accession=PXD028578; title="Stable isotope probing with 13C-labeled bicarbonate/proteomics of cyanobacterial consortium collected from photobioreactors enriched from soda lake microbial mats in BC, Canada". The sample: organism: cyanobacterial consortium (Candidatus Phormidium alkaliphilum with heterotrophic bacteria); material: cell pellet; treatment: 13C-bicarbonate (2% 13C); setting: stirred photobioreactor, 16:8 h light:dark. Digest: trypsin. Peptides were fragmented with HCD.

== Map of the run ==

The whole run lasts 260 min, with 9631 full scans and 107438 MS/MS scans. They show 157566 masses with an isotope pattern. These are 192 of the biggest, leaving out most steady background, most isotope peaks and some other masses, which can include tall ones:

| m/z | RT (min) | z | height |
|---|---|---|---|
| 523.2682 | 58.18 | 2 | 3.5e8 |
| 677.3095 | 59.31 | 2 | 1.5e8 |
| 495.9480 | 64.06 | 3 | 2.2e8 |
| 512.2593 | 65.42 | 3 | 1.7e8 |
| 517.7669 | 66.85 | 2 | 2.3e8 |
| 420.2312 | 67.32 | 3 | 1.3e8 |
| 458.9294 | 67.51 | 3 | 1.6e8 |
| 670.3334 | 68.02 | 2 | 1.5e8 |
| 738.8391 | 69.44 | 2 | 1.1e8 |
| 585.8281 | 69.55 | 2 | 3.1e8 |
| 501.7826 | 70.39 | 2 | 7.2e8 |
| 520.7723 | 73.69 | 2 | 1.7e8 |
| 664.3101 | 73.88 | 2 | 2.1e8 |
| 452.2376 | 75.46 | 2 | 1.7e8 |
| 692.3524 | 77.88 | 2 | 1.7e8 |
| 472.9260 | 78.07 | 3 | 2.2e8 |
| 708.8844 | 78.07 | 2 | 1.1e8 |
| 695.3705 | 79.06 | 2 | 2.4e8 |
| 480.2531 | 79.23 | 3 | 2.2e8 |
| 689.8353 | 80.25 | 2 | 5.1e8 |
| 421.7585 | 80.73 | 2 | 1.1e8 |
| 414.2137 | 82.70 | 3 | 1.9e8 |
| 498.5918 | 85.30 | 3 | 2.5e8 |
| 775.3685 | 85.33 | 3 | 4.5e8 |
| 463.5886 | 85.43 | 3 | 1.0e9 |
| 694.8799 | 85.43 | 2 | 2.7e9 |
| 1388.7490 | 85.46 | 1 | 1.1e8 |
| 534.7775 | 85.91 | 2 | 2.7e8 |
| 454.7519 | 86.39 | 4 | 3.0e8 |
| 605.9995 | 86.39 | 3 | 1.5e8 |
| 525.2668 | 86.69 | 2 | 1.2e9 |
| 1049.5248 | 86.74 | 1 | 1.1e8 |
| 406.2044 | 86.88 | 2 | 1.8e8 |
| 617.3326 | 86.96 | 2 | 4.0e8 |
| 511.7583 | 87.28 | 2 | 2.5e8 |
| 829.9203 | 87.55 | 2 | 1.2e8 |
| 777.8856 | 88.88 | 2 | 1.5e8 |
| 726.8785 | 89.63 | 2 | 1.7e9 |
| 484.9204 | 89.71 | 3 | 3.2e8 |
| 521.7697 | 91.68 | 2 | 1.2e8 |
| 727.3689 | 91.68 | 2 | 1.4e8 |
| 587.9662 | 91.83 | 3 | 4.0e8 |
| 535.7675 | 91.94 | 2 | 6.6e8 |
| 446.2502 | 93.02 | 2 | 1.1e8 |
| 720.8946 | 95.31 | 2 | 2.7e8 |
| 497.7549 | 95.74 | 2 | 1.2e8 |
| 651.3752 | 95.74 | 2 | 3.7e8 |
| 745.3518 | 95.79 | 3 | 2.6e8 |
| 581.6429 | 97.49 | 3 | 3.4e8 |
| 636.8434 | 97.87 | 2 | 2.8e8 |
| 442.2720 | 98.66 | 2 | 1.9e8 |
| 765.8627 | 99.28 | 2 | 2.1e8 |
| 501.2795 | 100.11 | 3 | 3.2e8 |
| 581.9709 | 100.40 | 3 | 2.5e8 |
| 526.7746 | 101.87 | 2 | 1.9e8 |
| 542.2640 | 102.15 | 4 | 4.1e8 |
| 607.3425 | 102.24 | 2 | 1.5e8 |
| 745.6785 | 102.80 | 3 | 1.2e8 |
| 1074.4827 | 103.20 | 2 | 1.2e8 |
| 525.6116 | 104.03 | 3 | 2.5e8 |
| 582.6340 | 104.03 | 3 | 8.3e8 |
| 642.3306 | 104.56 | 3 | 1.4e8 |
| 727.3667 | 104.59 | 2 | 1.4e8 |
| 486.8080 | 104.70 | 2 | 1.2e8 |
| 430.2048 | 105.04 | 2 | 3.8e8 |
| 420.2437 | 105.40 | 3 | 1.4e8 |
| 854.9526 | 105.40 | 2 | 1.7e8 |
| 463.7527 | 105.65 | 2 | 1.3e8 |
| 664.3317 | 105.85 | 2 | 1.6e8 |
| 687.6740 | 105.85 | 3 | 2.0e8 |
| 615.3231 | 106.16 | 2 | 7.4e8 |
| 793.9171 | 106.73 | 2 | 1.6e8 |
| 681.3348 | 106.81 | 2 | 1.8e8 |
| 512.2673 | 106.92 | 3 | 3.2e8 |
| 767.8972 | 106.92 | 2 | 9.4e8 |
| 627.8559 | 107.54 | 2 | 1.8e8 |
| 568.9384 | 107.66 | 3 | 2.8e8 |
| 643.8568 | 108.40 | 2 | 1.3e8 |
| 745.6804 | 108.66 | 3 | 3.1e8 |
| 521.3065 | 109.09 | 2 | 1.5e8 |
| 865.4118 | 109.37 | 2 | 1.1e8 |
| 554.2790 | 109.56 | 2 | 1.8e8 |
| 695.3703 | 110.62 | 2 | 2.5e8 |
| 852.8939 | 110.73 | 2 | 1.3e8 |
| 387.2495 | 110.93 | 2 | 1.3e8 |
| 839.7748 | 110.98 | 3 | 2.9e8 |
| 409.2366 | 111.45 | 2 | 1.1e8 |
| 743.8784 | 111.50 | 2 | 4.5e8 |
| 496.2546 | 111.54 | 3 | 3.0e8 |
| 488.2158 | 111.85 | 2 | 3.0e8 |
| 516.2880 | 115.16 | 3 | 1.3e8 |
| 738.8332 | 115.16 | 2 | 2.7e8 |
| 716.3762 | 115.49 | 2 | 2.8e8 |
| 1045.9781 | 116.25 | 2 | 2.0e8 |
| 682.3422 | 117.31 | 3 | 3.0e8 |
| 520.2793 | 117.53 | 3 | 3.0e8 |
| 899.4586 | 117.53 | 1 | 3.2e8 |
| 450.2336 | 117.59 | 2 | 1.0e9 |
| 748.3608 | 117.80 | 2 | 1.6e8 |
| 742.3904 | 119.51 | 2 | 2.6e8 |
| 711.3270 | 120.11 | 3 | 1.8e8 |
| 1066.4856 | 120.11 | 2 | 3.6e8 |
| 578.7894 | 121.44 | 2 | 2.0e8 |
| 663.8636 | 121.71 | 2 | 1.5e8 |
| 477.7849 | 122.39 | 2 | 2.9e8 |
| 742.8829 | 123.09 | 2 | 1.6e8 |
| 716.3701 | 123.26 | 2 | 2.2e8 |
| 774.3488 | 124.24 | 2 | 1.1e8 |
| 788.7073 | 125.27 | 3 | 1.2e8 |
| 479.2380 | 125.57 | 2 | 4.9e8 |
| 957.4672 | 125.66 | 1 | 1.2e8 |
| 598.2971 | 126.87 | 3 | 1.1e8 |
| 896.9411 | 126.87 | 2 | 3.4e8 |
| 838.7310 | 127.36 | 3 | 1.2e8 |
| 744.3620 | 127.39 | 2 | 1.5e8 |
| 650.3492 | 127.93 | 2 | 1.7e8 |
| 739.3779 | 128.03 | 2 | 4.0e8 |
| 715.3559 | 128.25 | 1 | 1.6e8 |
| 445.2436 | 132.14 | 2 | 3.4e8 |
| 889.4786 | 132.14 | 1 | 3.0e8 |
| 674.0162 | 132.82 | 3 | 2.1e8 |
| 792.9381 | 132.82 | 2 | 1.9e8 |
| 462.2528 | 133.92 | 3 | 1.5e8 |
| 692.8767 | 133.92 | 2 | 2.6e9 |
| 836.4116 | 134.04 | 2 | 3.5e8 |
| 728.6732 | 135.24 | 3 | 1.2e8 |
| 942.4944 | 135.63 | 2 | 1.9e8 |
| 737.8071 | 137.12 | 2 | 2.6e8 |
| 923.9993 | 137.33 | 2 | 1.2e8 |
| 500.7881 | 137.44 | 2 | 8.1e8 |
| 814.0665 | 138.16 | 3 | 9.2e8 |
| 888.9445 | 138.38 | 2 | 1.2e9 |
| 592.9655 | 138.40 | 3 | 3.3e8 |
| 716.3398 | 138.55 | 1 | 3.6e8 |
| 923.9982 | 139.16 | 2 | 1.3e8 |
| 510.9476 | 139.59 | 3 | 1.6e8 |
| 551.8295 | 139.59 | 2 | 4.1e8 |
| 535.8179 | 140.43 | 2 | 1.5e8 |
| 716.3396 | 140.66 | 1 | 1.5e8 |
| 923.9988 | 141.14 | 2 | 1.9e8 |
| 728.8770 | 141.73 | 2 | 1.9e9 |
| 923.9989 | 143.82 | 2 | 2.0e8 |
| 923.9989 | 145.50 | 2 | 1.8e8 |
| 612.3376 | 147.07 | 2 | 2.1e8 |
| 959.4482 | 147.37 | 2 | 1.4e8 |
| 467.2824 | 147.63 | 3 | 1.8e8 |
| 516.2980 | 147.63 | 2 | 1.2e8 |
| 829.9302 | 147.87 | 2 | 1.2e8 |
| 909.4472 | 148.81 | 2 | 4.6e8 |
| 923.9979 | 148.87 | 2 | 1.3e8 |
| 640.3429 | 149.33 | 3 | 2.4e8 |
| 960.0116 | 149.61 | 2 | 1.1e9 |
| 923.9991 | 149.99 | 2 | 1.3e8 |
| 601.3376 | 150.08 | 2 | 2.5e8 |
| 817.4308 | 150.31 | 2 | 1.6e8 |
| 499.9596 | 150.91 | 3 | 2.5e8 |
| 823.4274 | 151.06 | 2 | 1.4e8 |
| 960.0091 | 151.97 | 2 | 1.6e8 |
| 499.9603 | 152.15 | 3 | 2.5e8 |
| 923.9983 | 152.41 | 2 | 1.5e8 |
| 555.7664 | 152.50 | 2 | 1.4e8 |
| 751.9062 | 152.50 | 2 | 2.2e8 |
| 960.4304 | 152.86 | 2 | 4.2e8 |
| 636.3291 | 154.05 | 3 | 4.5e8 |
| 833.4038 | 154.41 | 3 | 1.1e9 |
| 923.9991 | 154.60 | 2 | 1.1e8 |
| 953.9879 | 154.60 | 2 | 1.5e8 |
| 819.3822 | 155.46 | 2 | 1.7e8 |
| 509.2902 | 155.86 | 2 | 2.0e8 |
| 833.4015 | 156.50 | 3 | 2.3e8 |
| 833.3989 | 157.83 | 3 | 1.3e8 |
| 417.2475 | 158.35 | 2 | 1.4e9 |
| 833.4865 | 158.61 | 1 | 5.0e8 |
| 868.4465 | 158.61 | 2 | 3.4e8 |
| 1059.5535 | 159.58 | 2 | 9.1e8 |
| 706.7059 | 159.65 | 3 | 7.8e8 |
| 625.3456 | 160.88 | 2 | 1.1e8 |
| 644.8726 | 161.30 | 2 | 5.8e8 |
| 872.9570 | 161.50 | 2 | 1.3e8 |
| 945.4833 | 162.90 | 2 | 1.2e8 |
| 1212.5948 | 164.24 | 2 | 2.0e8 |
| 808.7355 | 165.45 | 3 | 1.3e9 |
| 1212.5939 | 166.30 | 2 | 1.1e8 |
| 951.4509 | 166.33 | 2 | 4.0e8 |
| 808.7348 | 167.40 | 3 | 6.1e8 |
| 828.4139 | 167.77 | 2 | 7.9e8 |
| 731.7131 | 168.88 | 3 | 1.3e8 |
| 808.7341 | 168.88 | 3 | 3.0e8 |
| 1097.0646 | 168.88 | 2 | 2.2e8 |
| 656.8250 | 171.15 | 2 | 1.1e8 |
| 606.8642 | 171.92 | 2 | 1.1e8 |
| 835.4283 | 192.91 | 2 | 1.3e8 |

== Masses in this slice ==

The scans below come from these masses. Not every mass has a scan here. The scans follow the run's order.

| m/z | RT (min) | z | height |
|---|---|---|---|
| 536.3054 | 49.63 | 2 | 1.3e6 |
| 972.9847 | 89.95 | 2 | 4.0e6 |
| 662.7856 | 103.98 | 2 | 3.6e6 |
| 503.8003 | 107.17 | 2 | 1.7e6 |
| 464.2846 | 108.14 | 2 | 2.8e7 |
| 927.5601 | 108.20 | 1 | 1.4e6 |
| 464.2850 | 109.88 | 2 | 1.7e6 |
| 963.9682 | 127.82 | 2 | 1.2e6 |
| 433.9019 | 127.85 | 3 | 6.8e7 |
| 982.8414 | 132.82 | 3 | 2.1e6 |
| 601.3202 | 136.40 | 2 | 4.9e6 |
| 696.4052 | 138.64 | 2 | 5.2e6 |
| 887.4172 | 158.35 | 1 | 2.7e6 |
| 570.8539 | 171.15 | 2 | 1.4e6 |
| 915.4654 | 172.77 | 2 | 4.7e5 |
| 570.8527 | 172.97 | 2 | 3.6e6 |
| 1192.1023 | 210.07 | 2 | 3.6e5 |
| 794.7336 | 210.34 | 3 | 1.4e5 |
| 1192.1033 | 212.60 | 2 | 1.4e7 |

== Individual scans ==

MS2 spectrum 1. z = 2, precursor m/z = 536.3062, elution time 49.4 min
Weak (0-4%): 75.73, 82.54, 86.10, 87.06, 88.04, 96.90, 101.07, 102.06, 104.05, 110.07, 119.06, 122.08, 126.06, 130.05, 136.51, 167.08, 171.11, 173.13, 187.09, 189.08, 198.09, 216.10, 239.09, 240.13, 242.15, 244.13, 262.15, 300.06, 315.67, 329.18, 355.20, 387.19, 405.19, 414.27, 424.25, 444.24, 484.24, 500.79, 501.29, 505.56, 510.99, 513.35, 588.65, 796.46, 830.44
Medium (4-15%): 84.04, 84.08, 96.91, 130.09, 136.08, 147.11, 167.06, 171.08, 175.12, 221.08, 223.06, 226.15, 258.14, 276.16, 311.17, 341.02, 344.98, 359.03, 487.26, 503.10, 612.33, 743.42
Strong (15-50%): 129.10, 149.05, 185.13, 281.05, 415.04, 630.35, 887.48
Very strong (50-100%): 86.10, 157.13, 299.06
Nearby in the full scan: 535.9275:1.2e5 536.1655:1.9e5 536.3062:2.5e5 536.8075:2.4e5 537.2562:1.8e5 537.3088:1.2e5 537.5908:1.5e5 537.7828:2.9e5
Proposed sequence: ALGSLPKEEK
Est. probability: 0.99
Marked peaks: {"157.13": "a2", "86.10": "immonium L/I", "630.35": "y5", "185.13": "b2", "887.48": "y8", "129.10": "y1-H2O", "84.08": "immonium K-NH3", "147.11": "y1", "84.04": "immonium E-H2O", "612.33": "y5-H2O", "258.14": "y2-H2O", "226.15": "int PK", "311.17": "b4-H2O", "743.42": "y6", "276.16": "y2", "130.09": "y1-NH3", "796.46": "b8", "444.24": "y8(2+)", "242.15": "b3", "501.29": "y9(2+) isotope", "171.11": "int LG", "329.18": "b4", "387.19": "y3-H2O", "484.24": "int PKEE", "405.19": "y3", "500.79": "y9(2+)", "315.67": "y5(2+)", "355.20": "int PKE", "424.25": "b5-H2O", "102.06": "immonium E"}

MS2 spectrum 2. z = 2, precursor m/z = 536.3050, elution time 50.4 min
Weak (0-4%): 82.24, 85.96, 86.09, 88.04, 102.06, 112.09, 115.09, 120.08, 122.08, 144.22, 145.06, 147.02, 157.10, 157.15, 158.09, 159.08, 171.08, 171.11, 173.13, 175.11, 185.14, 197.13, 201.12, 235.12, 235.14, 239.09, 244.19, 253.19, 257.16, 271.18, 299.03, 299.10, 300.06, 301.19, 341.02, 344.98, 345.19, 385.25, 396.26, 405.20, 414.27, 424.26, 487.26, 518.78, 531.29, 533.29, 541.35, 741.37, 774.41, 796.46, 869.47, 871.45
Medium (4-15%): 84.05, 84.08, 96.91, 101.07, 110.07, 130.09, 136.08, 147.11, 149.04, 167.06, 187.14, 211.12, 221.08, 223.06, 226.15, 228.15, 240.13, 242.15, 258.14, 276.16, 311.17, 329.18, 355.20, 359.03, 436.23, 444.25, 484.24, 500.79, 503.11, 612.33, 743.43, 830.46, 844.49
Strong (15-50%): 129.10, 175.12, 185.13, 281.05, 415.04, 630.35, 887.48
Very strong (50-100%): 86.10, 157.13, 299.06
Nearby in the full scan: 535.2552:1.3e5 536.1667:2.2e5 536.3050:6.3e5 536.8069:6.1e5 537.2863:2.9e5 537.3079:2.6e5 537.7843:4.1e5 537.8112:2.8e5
Same precursor as scan 1. The peaks in common include scan 1's y1, y2, y3, y5, y6, y8, y8(2+) and y9(2+).
Proposed sequence: ALGSLPKEEK
Est. probability: 0.99
Marked peaks: {"157.13": "a2", "86.10": "immonium L/I", "630.35": "y5", "185.13": "b2", "887.48": "y8", "129.10": "y1-H2O", "147.11": "y1", "84.08": "immonium K-NH3", "84.05": "immonium E-H2O", "444.25": "y8(2+)", "258.14": "y2-H2O", "130.09": "y1-NH3", "329.18": "b4", "276.16": "y2", "226.15": "int PK", "612.33": "y5-H2O", "242.15": "b3", "311.17": "b4-H2O", "500.79": "y9(2+)", "484.24": "int PKEE", "743.43": "y6", "830.46": "y7", "355.20": "int PKE", "796.46": "b8", "424.26": "b5-H2O", "869.47": "y8-H2O", "171.11": "int LG", "533.29": "y4", "102.06": "immonium E", "201.12": "int SL", "173.13": "int SL-CO", "405.20": "y3", "301.19": "a4", "145.06": "int GS"}

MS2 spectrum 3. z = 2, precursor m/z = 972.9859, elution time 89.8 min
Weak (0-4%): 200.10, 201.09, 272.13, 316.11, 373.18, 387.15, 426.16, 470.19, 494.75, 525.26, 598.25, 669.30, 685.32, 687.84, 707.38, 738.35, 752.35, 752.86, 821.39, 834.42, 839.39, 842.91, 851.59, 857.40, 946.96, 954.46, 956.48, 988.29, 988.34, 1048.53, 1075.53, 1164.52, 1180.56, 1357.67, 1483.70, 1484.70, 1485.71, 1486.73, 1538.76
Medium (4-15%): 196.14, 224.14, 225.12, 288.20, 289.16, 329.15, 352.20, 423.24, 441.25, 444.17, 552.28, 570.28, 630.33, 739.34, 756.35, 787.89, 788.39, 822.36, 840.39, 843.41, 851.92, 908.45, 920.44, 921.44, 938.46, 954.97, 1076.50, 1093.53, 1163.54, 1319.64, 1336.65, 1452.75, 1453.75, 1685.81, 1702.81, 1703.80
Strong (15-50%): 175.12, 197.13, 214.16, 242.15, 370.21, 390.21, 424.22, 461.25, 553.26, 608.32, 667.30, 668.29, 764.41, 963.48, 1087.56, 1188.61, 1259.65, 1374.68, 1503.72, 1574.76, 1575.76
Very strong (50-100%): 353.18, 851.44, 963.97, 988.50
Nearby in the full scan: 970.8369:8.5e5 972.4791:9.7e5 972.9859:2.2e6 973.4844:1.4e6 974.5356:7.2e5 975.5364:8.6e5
Proposed sequence: QLQAEDATVHSGVFATNR isolated at M+1
Est. probability: 0.99
Marked peaks: {"988.50": "y9", "963.97": "prec-NH3(2+)", "851.44": "y8", "353.18": "b3-NH3", "608.32": "y5", "1087.56": "y10", "1188.61": "y11", "1374.68": "y13", "424.22": "b4-NH3", "764.41": "y7", "1259.65": "y12", "963.48": "prec-H2O(2+)", "214.16": "a2", "1575.76": "y15 isotope", "370.21": "b3", "1574.76": "y15", "1503.72": "y14", "242.15": "b2", "461.25": "y4", "390.21": "y3", "667.30": "b6-H2O", "668.29": "b6-NH3", "553.26": "b5-NH3", "175.12": "y1", "352.20": "b3-H2O", "224.14": "b2-H2O", "843.41": "y16-NH3(2+)", "1703.80": "y16 isotope", "225.12": "b2-NH3", "289.16": "y2", "423.24": "b4-H2O", "840.39": "b8-H2O isotope", "329.15": "int QAE", "444.17": "int QAED", "938.46": "b9-H2O", "1702.81": "y16", "1076.50": "b10-NH3", "552.28": "b5-H2O", "1163.54": "b11-NH3", "851.92": "y16(2+)", "788.39": "y15(2+) isotope", "441.25": "b4", "1093.53": "b10", "630.33": "y12(2+)", "908.45": "y17(2+)", "1336.65": "b13", "570.28": "b5", "787.89": "y15(2+)", "756.35": "b7", "272.13": "y2-NH3", "316.11": "int AED", "956.48": "b9", "738.35": "b7-H2O", "373.18": "y3-NH3", "707.38": "y6", "839.39": "b8-H2O", "685.32": "b6", "200.10": "int QA", "857.40": "b8", "494.75": "y9(2+)", "842.91": "y16-H2O(2+)", "1180.56": "b11", "201.09": "int AE", "1486.73": "y14-H2O isotope", "1485.71": "y14-H2O", "1484.70": "b14 isotope", "687.84": "y13(2+)", "387.15": "int AEDA", "1483.70": "b14", "834.42": "y8-NH3"}

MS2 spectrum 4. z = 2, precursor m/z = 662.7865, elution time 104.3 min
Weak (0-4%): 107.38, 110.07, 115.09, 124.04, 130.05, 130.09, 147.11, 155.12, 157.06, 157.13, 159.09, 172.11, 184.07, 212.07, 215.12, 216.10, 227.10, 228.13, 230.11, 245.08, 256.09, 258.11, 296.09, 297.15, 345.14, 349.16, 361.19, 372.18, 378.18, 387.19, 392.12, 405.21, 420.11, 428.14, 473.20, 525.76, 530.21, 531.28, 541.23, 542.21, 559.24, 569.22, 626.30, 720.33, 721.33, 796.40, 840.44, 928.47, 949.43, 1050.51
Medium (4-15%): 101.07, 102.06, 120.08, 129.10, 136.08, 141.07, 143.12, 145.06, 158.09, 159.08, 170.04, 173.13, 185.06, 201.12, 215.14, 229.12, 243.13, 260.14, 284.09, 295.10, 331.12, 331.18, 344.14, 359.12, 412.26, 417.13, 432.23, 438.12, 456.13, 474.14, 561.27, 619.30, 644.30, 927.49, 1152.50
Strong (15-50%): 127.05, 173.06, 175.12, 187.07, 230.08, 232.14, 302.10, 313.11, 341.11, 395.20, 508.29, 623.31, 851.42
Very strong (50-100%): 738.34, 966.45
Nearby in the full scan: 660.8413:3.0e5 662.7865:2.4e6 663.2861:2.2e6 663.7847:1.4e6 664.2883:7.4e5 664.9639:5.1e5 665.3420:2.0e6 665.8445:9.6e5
Proposed sequence: GDGEDIDDLYGR
Est. probability: 0.99
Marked peaks: {"738.34": "y6", "966.45": "y8", "851.42": "y7", "623.31": "y5", "187.07": "int GE", "508.29": "y4", "302.10": "int DGE", "395.20": "y3", "232.14": "y2", "173.06": "b2", "230.08": "b3", "175.12": "y1", "341.11": "b4-H2O", "456.13": "b5-H2O", "201.12": "int DI-CO", "159.08": "int GE-CO", "136.08": "immonium Y", "284.09": "int DGE-H2O", "102.06": "immonium E", "359.12": "b4", "331.12": "a4", "145.06": "a2", "344.14": "int DID", "229.12": "int DI", "417.13": "int DGED", "158.09": "y1-NH3", "378.18": "y3-NH3", "245.08": "int ED", "949.43": "y8-NH3", "569.22": "b6-H2O", "212.07": "b3-H2O", "720.33": "y6-H2O", "215.12": "y2-NH3"}

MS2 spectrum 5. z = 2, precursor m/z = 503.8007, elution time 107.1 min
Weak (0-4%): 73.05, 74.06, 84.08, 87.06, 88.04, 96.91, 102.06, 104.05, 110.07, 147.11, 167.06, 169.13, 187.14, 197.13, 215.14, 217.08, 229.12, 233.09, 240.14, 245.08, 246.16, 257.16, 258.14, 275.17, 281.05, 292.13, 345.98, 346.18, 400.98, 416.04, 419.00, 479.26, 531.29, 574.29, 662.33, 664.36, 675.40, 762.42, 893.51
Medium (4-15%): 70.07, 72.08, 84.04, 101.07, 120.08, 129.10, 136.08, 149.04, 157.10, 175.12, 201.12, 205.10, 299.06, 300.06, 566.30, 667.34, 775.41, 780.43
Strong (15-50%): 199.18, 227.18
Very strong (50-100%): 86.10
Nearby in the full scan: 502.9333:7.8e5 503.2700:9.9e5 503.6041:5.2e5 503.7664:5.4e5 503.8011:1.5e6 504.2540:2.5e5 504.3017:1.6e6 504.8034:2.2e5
Proposed sequence: ILLTSGFQK
Est. probability: 0.99
Marked peaks: {"86.10": "immonium L/I", "199.18": "a2", "227.18": "b2", "780.43": "y7", "667.34": "y6", "120.08": "immonium F", "129.10": "y1-H2O", "101.07": "immonium Q", "84.04": "immonium Q-NH3", "566.30": "y5", "147.11": "y1", "84.08": "immonium K-NH3", "258.14": "y2-NH3", "187.14": "int LT-CO", "74.06": "immonium T", "479.26": "y4", "275.17": "y2", "215.14": "int LT", "762.42": "y7-H2O", "257.16": "y2-H2O", "893.51": "y8", "240.14": "y4(2+)", "197.13": "int LT-H2O", "292.13": "int SGF"}

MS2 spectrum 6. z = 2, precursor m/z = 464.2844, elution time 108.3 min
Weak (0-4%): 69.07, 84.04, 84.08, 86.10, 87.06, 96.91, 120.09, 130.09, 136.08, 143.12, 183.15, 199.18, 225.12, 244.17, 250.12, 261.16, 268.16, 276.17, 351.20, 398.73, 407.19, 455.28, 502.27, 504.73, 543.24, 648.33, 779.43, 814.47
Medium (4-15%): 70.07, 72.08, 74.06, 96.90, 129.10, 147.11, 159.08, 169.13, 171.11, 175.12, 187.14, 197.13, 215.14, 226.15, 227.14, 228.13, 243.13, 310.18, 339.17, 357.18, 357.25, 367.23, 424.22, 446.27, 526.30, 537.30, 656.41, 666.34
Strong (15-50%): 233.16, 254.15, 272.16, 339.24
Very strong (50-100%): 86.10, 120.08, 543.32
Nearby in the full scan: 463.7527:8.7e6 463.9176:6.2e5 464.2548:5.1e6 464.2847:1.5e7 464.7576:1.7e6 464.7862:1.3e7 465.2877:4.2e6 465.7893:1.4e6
Proposed sequence: LGTLPGLTR
Est. probability: 0.99
Marked peaks: {"86.10": "immonium L/I", "543.32": "y5", "272.16": "b3", "254.15": "b3-H2O", "171.11": "b2", "187.14": "int TL-CO", "74.06": "immonium T", "70.07": "immonium P", "175.12": "y1", "446.27": "y4", "197.13": "int TL-H2O", "159.08": "int GT", "656.41": "y6", "367.23": "b4-H2O", "215.14": "int TL", "526.30": "y5-NH3", "244.17": "a3", "143.12": "a2", "814.47": "y8", "398.73": "y8-H2O(2+)", "455.28": "prec-H2O(2+)", "276.17": "y2", "268.16": "int LPG"}
Likely interfering peptide: FIELNYK/2 at m/z 463.75, with y1 147.11, b2 261.16, y2 310.18, y3 424.22, y4 537.30, y5 666.34, y6 779.43

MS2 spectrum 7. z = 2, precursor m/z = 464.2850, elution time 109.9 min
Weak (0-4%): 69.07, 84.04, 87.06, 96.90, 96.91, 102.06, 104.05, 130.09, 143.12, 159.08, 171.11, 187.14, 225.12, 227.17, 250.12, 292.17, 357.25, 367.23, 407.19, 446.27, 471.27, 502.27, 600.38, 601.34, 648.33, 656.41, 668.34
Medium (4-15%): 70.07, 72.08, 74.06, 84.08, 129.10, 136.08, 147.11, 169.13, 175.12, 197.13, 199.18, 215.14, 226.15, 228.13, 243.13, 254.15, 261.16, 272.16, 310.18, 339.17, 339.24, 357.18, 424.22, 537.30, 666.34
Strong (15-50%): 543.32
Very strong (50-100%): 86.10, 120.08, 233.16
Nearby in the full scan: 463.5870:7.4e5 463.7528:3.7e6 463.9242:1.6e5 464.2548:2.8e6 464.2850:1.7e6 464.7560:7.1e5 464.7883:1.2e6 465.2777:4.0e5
Same precursor as scan 6, but 2 min later. The peaks in common include that scan's b2, b3, y1, y4, y5 and y6.
Proposed sequence: LGTLPGLTR
Est. probability: 0.95
Marked peaks: {"86.10": "immonium L/I", "543.32": "y5", "272.16": "b3", "254.15": "b3-H2O", "70.07": "immonium P", "175.12": "y1", "74.06": "immonium T", "171.11": "b2", "446.27": "y4", "367.23": "b4-H2O", "656.41": "y6", "143.12": "a2"}

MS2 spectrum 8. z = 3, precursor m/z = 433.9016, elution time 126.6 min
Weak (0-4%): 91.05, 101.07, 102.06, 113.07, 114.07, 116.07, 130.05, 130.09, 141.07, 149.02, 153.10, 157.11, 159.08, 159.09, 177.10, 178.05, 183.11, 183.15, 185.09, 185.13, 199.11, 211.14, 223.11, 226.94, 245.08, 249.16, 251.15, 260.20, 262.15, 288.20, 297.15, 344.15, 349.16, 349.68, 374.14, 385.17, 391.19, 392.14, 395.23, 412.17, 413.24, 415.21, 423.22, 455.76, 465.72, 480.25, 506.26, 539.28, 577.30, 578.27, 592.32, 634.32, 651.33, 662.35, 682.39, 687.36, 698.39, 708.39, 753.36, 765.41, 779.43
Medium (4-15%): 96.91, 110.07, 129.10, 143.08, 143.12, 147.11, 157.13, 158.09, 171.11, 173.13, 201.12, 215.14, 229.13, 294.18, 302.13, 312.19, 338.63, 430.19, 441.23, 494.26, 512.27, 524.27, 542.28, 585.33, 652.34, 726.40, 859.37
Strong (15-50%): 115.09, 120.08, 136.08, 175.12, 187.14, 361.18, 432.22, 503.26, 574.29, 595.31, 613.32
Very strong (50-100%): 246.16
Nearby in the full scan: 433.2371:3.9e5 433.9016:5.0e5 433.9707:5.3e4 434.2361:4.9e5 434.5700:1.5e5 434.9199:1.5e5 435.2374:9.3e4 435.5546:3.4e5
Proposed sequence: unknown

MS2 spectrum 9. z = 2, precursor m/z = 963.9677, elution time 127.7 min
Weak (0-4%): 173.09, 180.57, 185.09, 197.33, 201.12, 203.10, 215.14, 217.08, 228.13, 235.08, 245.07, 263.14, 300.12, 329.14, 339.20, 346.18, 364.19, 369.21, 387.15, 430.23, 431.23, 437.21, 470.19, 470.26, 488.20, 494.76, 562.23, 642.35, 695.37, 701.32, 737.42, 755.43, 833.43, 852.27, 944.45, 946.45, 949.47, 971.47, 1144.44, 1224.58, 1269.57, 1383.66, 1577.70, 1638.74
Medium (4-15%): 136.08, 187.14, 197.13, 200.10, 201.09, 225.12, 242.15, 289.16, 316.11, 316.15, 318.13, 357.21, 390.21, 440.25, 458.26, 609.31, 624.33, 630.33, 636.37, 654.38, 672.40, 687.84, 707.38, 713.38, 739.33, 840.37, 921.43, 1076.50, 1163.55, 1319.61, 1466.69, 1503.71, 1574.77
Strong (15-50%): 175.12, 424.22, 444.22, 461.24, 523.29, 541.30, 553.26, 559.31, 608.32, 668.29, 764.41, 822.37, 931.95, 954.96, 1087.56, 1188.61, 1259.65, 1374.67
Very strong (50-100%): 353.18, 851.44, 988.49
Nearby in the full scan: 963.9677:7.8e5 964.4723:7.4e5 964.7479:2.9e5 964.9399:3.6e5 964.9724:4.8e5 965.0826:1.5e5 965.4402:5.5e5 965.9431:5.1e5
Proposed sequence: (pyro)-QLQAEDATVHSGVFATNR
Est. probability: 0.99
Marked peaks: {"988.49": "y9", "353.18": "b3", "851.44": "y8", "424.22": "b4", "1087.56": "y10", "764.41": "y7", "553.26": "b5", "1188.61": "y11", "822.37": "b8-H2O", "668.29": "b6", "1374.67": "y13", "608.32": "y5", "444.22": "y4-NH3", "461.24": "y4", "175.12": "y1", "954.96": "prec-H2O(2+)", "1259.65": "y12", "1076.50": "b10", "630.33": "y12(2+)", "687.84": "y13(2+)", "921.43": "b9-H2O", "840.37": "b8", "390.21": "y3", "289.16": "y2", "316.11": "int AED", "197.13": "a2", "1503.71": "y14", "225.12": "b2", "707.38": "y6", "1319.61": "b13", "201.09": "int AE", "739.33": "b7", "242.15": "int LQ", "1574.77": "y15", "1466.69": "b14", "200.10": "int QA", "173.09": "int AT", "971.47": "y9-NH3", "329.14": "int QAE", "217.08": "int ED-CO", "833.43": "y8-H2O", "201.12": "int TV", "245.07": "int ED", "387.15": "int AEDA"}

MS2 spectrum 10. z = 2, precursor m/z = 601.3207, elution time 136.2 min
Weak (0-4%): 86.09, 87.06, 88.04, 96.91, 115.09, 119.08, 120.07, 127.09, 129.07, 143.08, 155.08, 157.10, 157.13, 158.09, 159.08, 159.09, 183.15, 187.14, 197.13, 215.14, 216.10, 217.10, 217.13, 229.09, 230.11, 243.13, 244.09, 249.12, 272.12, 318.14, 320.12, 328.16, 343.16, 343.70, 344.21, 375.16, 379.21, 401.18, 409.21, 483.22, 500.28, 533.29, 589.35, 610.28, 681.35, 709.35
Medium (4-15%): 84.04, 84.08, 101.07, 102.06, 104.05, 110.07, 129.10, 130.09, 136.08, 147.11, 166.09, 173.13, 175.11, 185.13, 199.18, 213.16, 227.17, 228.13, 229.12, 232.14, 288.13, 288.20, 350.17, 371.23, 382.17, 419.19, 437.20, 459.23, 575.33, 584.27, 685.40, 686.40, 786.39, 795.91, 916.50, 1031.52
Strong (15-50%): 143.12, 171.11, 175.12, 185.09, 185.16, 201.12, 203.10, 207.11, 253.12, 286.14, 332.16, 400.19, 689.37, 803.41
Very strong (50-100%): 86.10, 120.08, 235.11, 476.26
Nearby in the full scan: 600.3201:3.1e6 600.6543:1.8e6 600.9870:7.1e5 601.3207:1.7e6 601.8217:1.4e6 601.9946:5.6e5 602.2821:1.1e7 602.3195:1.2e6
Proposed sequence: GLDINNVPFGR
Est. probability: 0.99
Marked peaks: {"120.08": "immonium F", "86.10": "immonium L/I", "476.26": "y4", "286.14": "b3", "803.41": "y7", "143.12": "a2", "201.12": "int LD-CO", "171.11": "b2", "175.12": "y1", "689.37": "y6", "575.33": "y5", "232.14": "y2", "916.50": "y8", "786.39": "y7-NH3", "459.23": "y4-NH3", "1031.52": "y9", "229.12": "int LD", "228.13": "int IN", "379.21": "y3", "158.09": "y1-NH3", "709.35": "b7-NH3", "328.16": "int NNV", "610.28": "b6-NH3", "229.09": "int NN", "197.13": "int VP", "88.04": "immonium D", "343.16": "int DIN", "87.06": "immonium N"}

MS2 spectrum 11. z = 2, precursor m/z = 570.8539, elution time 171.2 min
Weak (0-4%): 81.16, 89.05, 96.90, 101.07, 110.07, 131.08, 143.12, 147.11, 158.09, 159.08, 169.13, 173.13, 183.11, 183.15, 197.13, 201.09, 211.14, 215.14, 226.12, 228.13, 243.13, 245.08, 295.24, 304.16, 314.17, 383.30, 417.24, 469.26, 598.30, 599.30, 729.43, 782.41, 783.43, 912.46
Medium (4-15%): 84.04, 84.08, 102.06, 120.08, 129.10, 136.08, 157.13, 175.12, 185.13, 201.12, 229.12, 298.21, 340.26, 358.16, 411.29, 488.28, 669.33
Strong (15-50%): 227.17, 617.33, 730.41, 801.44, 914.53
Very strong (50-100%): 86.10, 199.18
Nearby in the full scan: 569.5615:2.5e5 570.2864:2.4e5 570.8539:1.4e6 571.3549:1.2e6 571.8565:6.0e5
Proposed sequence: LLIALEALER
Est. probability: 0.99
Marked peaks: {"86.10": "immonium L/I", "199.18": "a2", "227.17": "b2", "801.44": "y7", "914.53": "y8", "730.41": "y6", "617.33": "y5", "175.12": "y1", "488.28": "y4", "185.13": "int IA", "157.13": "int IA-CO", "298.21": "int LIA", "84.04": "immonium E-H2O", "340.26": "b3", "102.06": "immonium E", "411.29": "b4", "304.16": "y2", "215.14": "int LE-CO", "783.43": "y7-H2O", "243.13": "int LE", "383.30": "a4", "417.24": "y3", "158.09": "y1-NH3", "314.17": "int ALE", "201.09": "int EA"}

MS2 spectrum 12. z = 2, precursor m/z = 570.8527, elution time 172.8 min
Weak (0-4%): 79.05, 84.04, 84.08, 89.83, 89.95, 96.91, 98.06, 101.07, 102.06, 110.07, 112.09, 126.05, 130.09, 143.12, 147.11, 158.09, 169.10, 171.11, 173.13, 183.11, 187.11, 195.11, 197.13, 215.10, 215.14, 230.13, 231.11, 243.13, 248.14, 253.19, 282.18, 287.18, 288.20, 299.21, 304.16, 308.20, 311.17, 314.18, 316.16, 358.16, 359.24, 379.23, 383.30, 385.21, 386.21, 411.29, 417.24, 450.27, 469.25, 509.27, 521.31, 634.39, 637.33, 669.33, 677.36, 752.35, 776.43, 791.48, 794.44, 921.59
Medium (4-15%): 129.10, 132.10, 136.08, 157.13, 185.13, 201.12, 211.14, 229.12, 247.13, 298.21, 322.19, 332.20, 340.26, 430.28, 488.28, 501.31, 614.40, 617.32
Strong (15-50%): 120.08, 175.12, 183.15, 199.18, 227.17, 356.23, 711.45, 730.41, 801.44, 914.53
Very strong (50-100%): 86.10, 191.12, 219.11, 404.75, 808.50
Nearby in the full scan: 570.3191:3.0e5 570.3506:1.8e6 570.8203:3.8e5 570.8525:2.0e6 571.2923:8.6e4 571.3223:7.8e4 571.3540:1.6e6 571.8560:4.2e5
Same precursor as scan 11, but 2 min later. Recurring here: scan 11's y1, y2, y3, y4, y5, y6, y7 and y8.
Proposed sequence: LLIALEALER
Est. probability: 0.99
Marked peaks: {"86.10": "immonium L/I", "199.18": "a2", "227.17": "b2", "801.44": "y7", "175.12": "y1", "914.53": "y8", "730.41": "y6", "617.32": "y5", "488.28": "y4", "298.21": "int LIA", "340.26": "b3", "411.29": "b4", "84.04": "immonium E-H2O", "102.06": "immonium E", "158.09": "y1-NH3", "304.16": "y2", "383.30": "a4", "385.21": "int ALEA", "417.24": "y3", "112.09": "immonium R-NH3"}
Likely interfering peptide: AFLPPLAAALR/2 at m/z 570.35, with b2 219.11, y2 288.20, b3 332.20, y3 359.24, y4 430.28, y5 501.31, y6 614.40, y7 711.45, y8 808.50, y9 921.59

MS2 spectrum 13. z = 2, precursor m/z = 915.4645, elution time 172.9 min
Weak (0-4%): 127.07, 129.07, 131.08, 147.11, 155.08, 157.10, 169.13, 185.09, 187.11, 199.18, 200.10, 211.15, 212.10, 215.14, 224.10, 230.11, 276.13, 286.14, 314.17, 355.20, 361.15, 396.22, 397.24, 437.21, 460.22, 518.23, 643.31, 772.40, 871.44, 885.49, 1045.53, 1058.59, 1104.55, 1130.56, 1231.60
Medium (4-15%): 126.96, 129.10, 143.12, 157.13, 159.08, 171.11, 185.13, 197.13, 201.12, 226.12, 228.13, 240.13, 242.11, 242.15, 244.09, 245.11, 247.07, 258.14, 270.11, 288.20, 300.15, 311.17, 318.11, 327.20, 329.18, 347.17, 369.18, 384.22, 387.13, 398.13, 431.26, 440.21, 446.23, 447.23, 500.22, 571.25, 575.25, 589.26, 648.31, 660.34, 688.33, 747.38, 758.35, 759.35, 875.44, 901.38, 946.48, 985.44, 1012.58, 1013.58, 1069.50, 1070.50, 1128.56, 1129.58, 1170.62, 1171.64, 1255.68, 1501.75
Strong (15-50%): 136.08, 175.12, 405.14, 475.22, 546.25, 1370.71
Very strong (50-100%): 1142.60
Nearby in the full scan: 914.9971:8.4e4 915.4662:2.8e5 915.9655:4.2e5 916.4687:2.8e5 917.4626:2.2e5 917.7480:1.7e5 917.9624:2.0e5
Proposed sequence: AVSAMDLPVAQVAMVGDR
Est. probability: 0.99
Marked peaks: {"1142.60": "y11", "175.12": "y1", "1370.71": "y13", "405.14": "int SAMD", "347.17": "y3", "311.17": "b4-H2O", "1255.68": "y12", "129.10": "int VG-CO", "143.12": "a2", "946.48": "y9", "240.13": "b3-H2O", "575.25": "b6", "171.11": "b2", "648.31": "y6", "446.23": "y4", "258.14": "b3", "747.38": "y7", "329.18": "b4", "875.44": "y8", "1501.75": "y14", "159.08": "int SA", "197.13": "int PV", "247.07": "int MD", "660.34": "a7", "688.33": "b7", "318.11": "int AMD", "228.13": "int QV", "169.13": "int PV-CO", "460.22": "b5", "396.22": "int PVAQ", "157.10": "int VG", "871.44": "y17-NH3(2+)", "1045.53": "y10", "200.10": "int AQ", "131.08": "int SA-CO", "187.11": "int VS", "211.15": "int LP"}

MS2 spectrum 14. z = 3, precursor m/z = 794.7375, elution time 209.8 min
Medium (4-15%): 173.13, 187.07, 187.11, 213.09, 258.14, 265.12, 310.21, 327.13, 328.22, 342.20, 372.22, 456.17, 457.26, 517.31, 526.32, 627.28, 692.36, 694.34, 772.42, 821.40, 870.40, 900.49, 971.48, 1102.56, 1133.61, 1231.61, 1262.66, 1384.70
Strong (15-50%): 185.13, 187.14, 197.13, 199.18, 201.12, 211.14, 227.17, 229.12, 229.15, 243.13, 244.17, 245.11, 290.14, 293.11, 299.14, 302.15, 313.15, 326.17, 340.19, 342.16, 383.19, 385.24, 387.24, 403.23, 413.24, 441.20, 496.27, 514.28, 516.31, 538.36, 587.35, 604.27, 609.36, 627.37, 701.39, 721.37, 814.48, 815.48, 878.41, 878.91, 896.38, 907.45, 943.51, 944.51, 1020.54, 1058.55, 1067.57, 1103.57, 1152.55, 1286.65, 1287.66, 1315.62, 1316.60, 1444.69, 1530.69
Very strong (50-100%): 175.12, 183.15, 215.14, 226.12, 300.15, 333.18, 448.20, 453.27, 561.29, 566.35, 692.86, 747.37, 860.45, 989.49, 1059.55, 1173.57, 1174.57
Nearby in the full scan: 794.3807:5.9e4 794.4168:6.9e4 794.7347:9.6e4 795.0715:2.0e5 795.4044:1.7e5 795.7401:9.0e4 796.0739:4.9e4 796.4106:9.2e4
Proposed sequence: IADLLTPQSGAYYEIWLDGEK
Est. probability: 0.99
Marked peaks: {"747.37": "y6", "300.15": "b3", "989.49": "y8", "448.20": "y4", "561.29": "y5", "860.45": "y7", "333.18": "y3", "1152.55": "y9", "413.24": "b4", "185.13": "b2", "609.36": "b6-H2O", "1315.62": "y10", "385.24": "a4", "878.91": "y15(2+) isotope", "1530.69": "y13", "604.27": "int PQSGAY", "313.15": "int PQS", "627.37": "b6", "878.41": "y15(2+)", "1067.57": "b11", "328.22": "int LLT", "526.32": "b5", "971.48": "y8-H2O", "342.20": "int DLL", "258.14": "y2-H2O", "310.21": "int LLT-H2O", "456.17": "int YYE"}

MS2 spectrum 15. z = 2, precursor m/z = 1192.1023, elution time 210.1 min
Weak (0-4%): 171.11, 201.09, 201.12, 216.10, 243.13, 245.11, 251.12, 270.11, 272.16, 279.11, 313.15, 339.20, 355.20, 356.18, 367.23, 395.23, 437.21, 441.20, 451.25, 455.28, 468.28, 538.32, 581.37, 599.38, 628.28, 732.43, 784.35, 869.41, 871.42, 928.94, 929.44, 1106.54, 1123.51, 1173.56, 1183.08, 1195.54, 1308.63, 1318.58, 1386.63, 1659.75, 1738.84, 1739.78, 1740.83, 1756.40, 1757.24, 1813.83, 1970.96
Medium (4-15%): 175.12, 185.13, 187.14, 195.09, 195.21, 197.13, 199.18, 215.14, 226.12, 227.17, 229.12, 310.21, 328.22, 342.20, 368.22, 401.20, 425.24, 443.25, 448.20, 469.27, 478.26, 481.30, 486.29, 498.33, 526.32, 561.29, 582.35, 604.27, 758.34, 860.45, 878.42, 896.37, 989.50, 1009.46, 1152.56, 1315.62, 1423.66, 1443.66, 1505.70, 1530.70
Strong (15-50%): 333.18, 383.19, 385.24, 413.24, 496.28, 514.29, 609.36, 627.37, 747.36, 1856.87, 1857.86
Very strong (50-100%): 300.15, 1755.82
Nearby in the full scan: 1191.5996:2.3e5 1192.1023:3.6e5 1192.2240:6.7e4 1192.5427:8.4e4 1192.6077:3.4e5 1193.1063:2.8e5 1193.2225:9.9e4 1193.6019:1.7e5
Proposed sequence: IADLLTPQSGAYYEIWLDGEK isolated at M+1
Est. probability: 0.99
Marked peaks: {"1755.82": "y15", "300.15": "b3", "413.24": "b4", "747.36": "y6", "385.24": "a4", "1856.87": "y16", "609.36": "b6-H2O", "627.37": "b6", "333.18": "y3", "1530.70": "y13", "561.29": "y5", "226.12": "int PQ", "878.42": "y15(2+)", "448.20": "y4", "860.45": "y7", "215.14": "int LT", "1152.56": "y9", "526.32": "b5", "342.20": "int DLL", "1315.62": "y10", "227.17": "int LL", "310.21": "int LLT-H2O", "229.12": "int DL", "199.18": "int LL-CO", "989.50": "y8", "328.22": "int LLT", "443.25": "int DLLT", "1505.70": "b14-NH3", "187.14": "int LT-CO", "498.33": "a5", "197.13": "int LT-H2O", "604.27": "int PQSGAY", "185.13": "b2", "201.12": "int DL-CO", "313.15": "int PQS", "929.44": "y16(2+) isotope", "599.38": "a6", "395.23": "b4-H2O", "869.41": "y15-H2O(2+)", "272.16": "a3", "1183.08": "prec-NH3(2+)", "928.94": "y16(2+)", "243.13": "int EI", "216.10": "int QS"}

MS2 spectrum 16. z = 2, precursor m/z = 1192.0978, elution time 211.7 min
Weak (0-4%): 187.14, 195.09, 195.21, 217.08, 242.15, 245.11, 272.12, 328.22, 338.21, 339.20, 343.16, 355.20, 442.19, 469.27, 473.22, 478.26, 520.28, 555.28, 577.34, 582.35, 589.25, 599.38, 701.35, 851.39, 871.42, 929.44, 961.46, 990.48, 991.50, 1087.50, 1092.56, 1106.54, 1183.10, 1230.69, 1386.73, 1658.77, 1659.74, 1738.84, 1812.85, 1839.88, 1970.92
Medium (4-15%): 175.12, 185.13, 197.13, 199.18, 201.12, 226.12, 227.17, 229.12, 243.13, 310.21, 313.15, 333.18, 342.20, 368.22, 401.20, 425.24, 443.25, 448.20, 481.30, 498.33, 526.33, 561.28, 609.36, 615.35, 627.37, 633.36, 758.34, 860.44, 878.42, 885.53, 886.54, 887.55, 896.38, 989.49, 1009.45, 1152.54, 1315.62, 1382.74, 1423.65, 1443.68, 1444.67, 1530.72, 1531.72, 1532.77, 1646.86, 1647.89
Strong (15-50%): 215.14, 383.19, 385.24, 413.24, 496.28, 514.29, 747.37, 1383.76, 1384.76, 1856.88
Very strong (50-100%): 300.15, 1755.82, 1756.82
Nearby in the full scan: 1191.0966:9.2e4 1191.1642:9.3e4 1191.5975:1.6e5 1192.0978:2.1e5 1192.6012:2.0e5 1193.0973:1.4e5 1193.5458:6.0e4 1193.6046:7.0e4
Proposed sequence: IADLLTPQSGAYYEIWLDGEK isolated at M+1
Est. probability: 0.99
Marked peaks: {"1756.82": "y15 isotope", "1755.82": "y15", "300.15": "b3", "413.24": "b4", "747.37": "y6", "385.24": "a4", "1856.88": "y16", "1531.72": "y13 isotope", "609.36": "b6-H2O", "878.42": "y15(2+)", "526.33": "b5", "1530.72": "y13", "333.18": "y3", "448.20": "y4", "627.37": "b6", "310.21": "int LLT-H2O", "342.20": "int DLL", "860.44": "y7", "1444.67": "y12 isotope", "561.28": "y5", "498.33": "a5", "1443.68": "y12", "1152.54": "y9", "1315.62": "y10", "185.13": "b2", "313.15": "int PQS", "443.25": "int DLLT", "989.49": "y8", "328.22": "int LLT", "1183.10": "prec-NH3(2+)", "1658.77": "y14"}

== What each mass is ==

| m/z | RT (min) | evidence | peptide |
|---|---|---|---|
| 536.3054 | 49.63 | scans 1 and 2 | ALGSLPKEEK |
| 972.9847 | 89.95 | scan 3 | QLQAEDATVHSGVFATNR isolated at M+1 |
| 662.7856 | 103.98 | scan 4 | GDGEDIDDLYGR |
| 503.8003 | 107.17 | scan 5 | ILLTSGFQK |
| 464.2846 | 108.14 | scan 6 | LGTLPGLTR |
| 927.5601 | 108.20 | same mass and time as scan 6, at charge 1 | LGTLPGLTR |
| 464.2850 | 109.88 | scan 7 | LGTLPGLTR |
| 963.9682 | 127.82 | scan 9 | (pyro)-QLQAEDATVHSGVFATNR |
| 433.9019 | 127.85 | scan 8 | no label |
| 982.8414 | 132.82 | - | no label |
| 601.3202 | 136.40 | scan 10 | GLDINNVPFGR |
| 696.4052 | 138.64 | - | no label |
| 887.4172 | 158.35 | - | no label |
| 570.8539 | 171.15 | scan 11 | LLIALEALER |
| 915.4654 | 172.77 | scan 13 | AVSAMDLPVAQVAMVGDR |
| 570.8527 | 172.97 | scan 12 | LLIALEALER |
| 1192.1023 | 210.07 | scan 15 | IADLLTPQSGAYYEIWLDGEK isolated at M+1 |
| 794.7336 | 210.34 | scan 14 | IADLLTPQSGAYYEIWLDGEK |
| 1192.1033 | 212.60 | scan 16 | IADLLTPQSGAYYEIWLDGEK isolated at M+1 |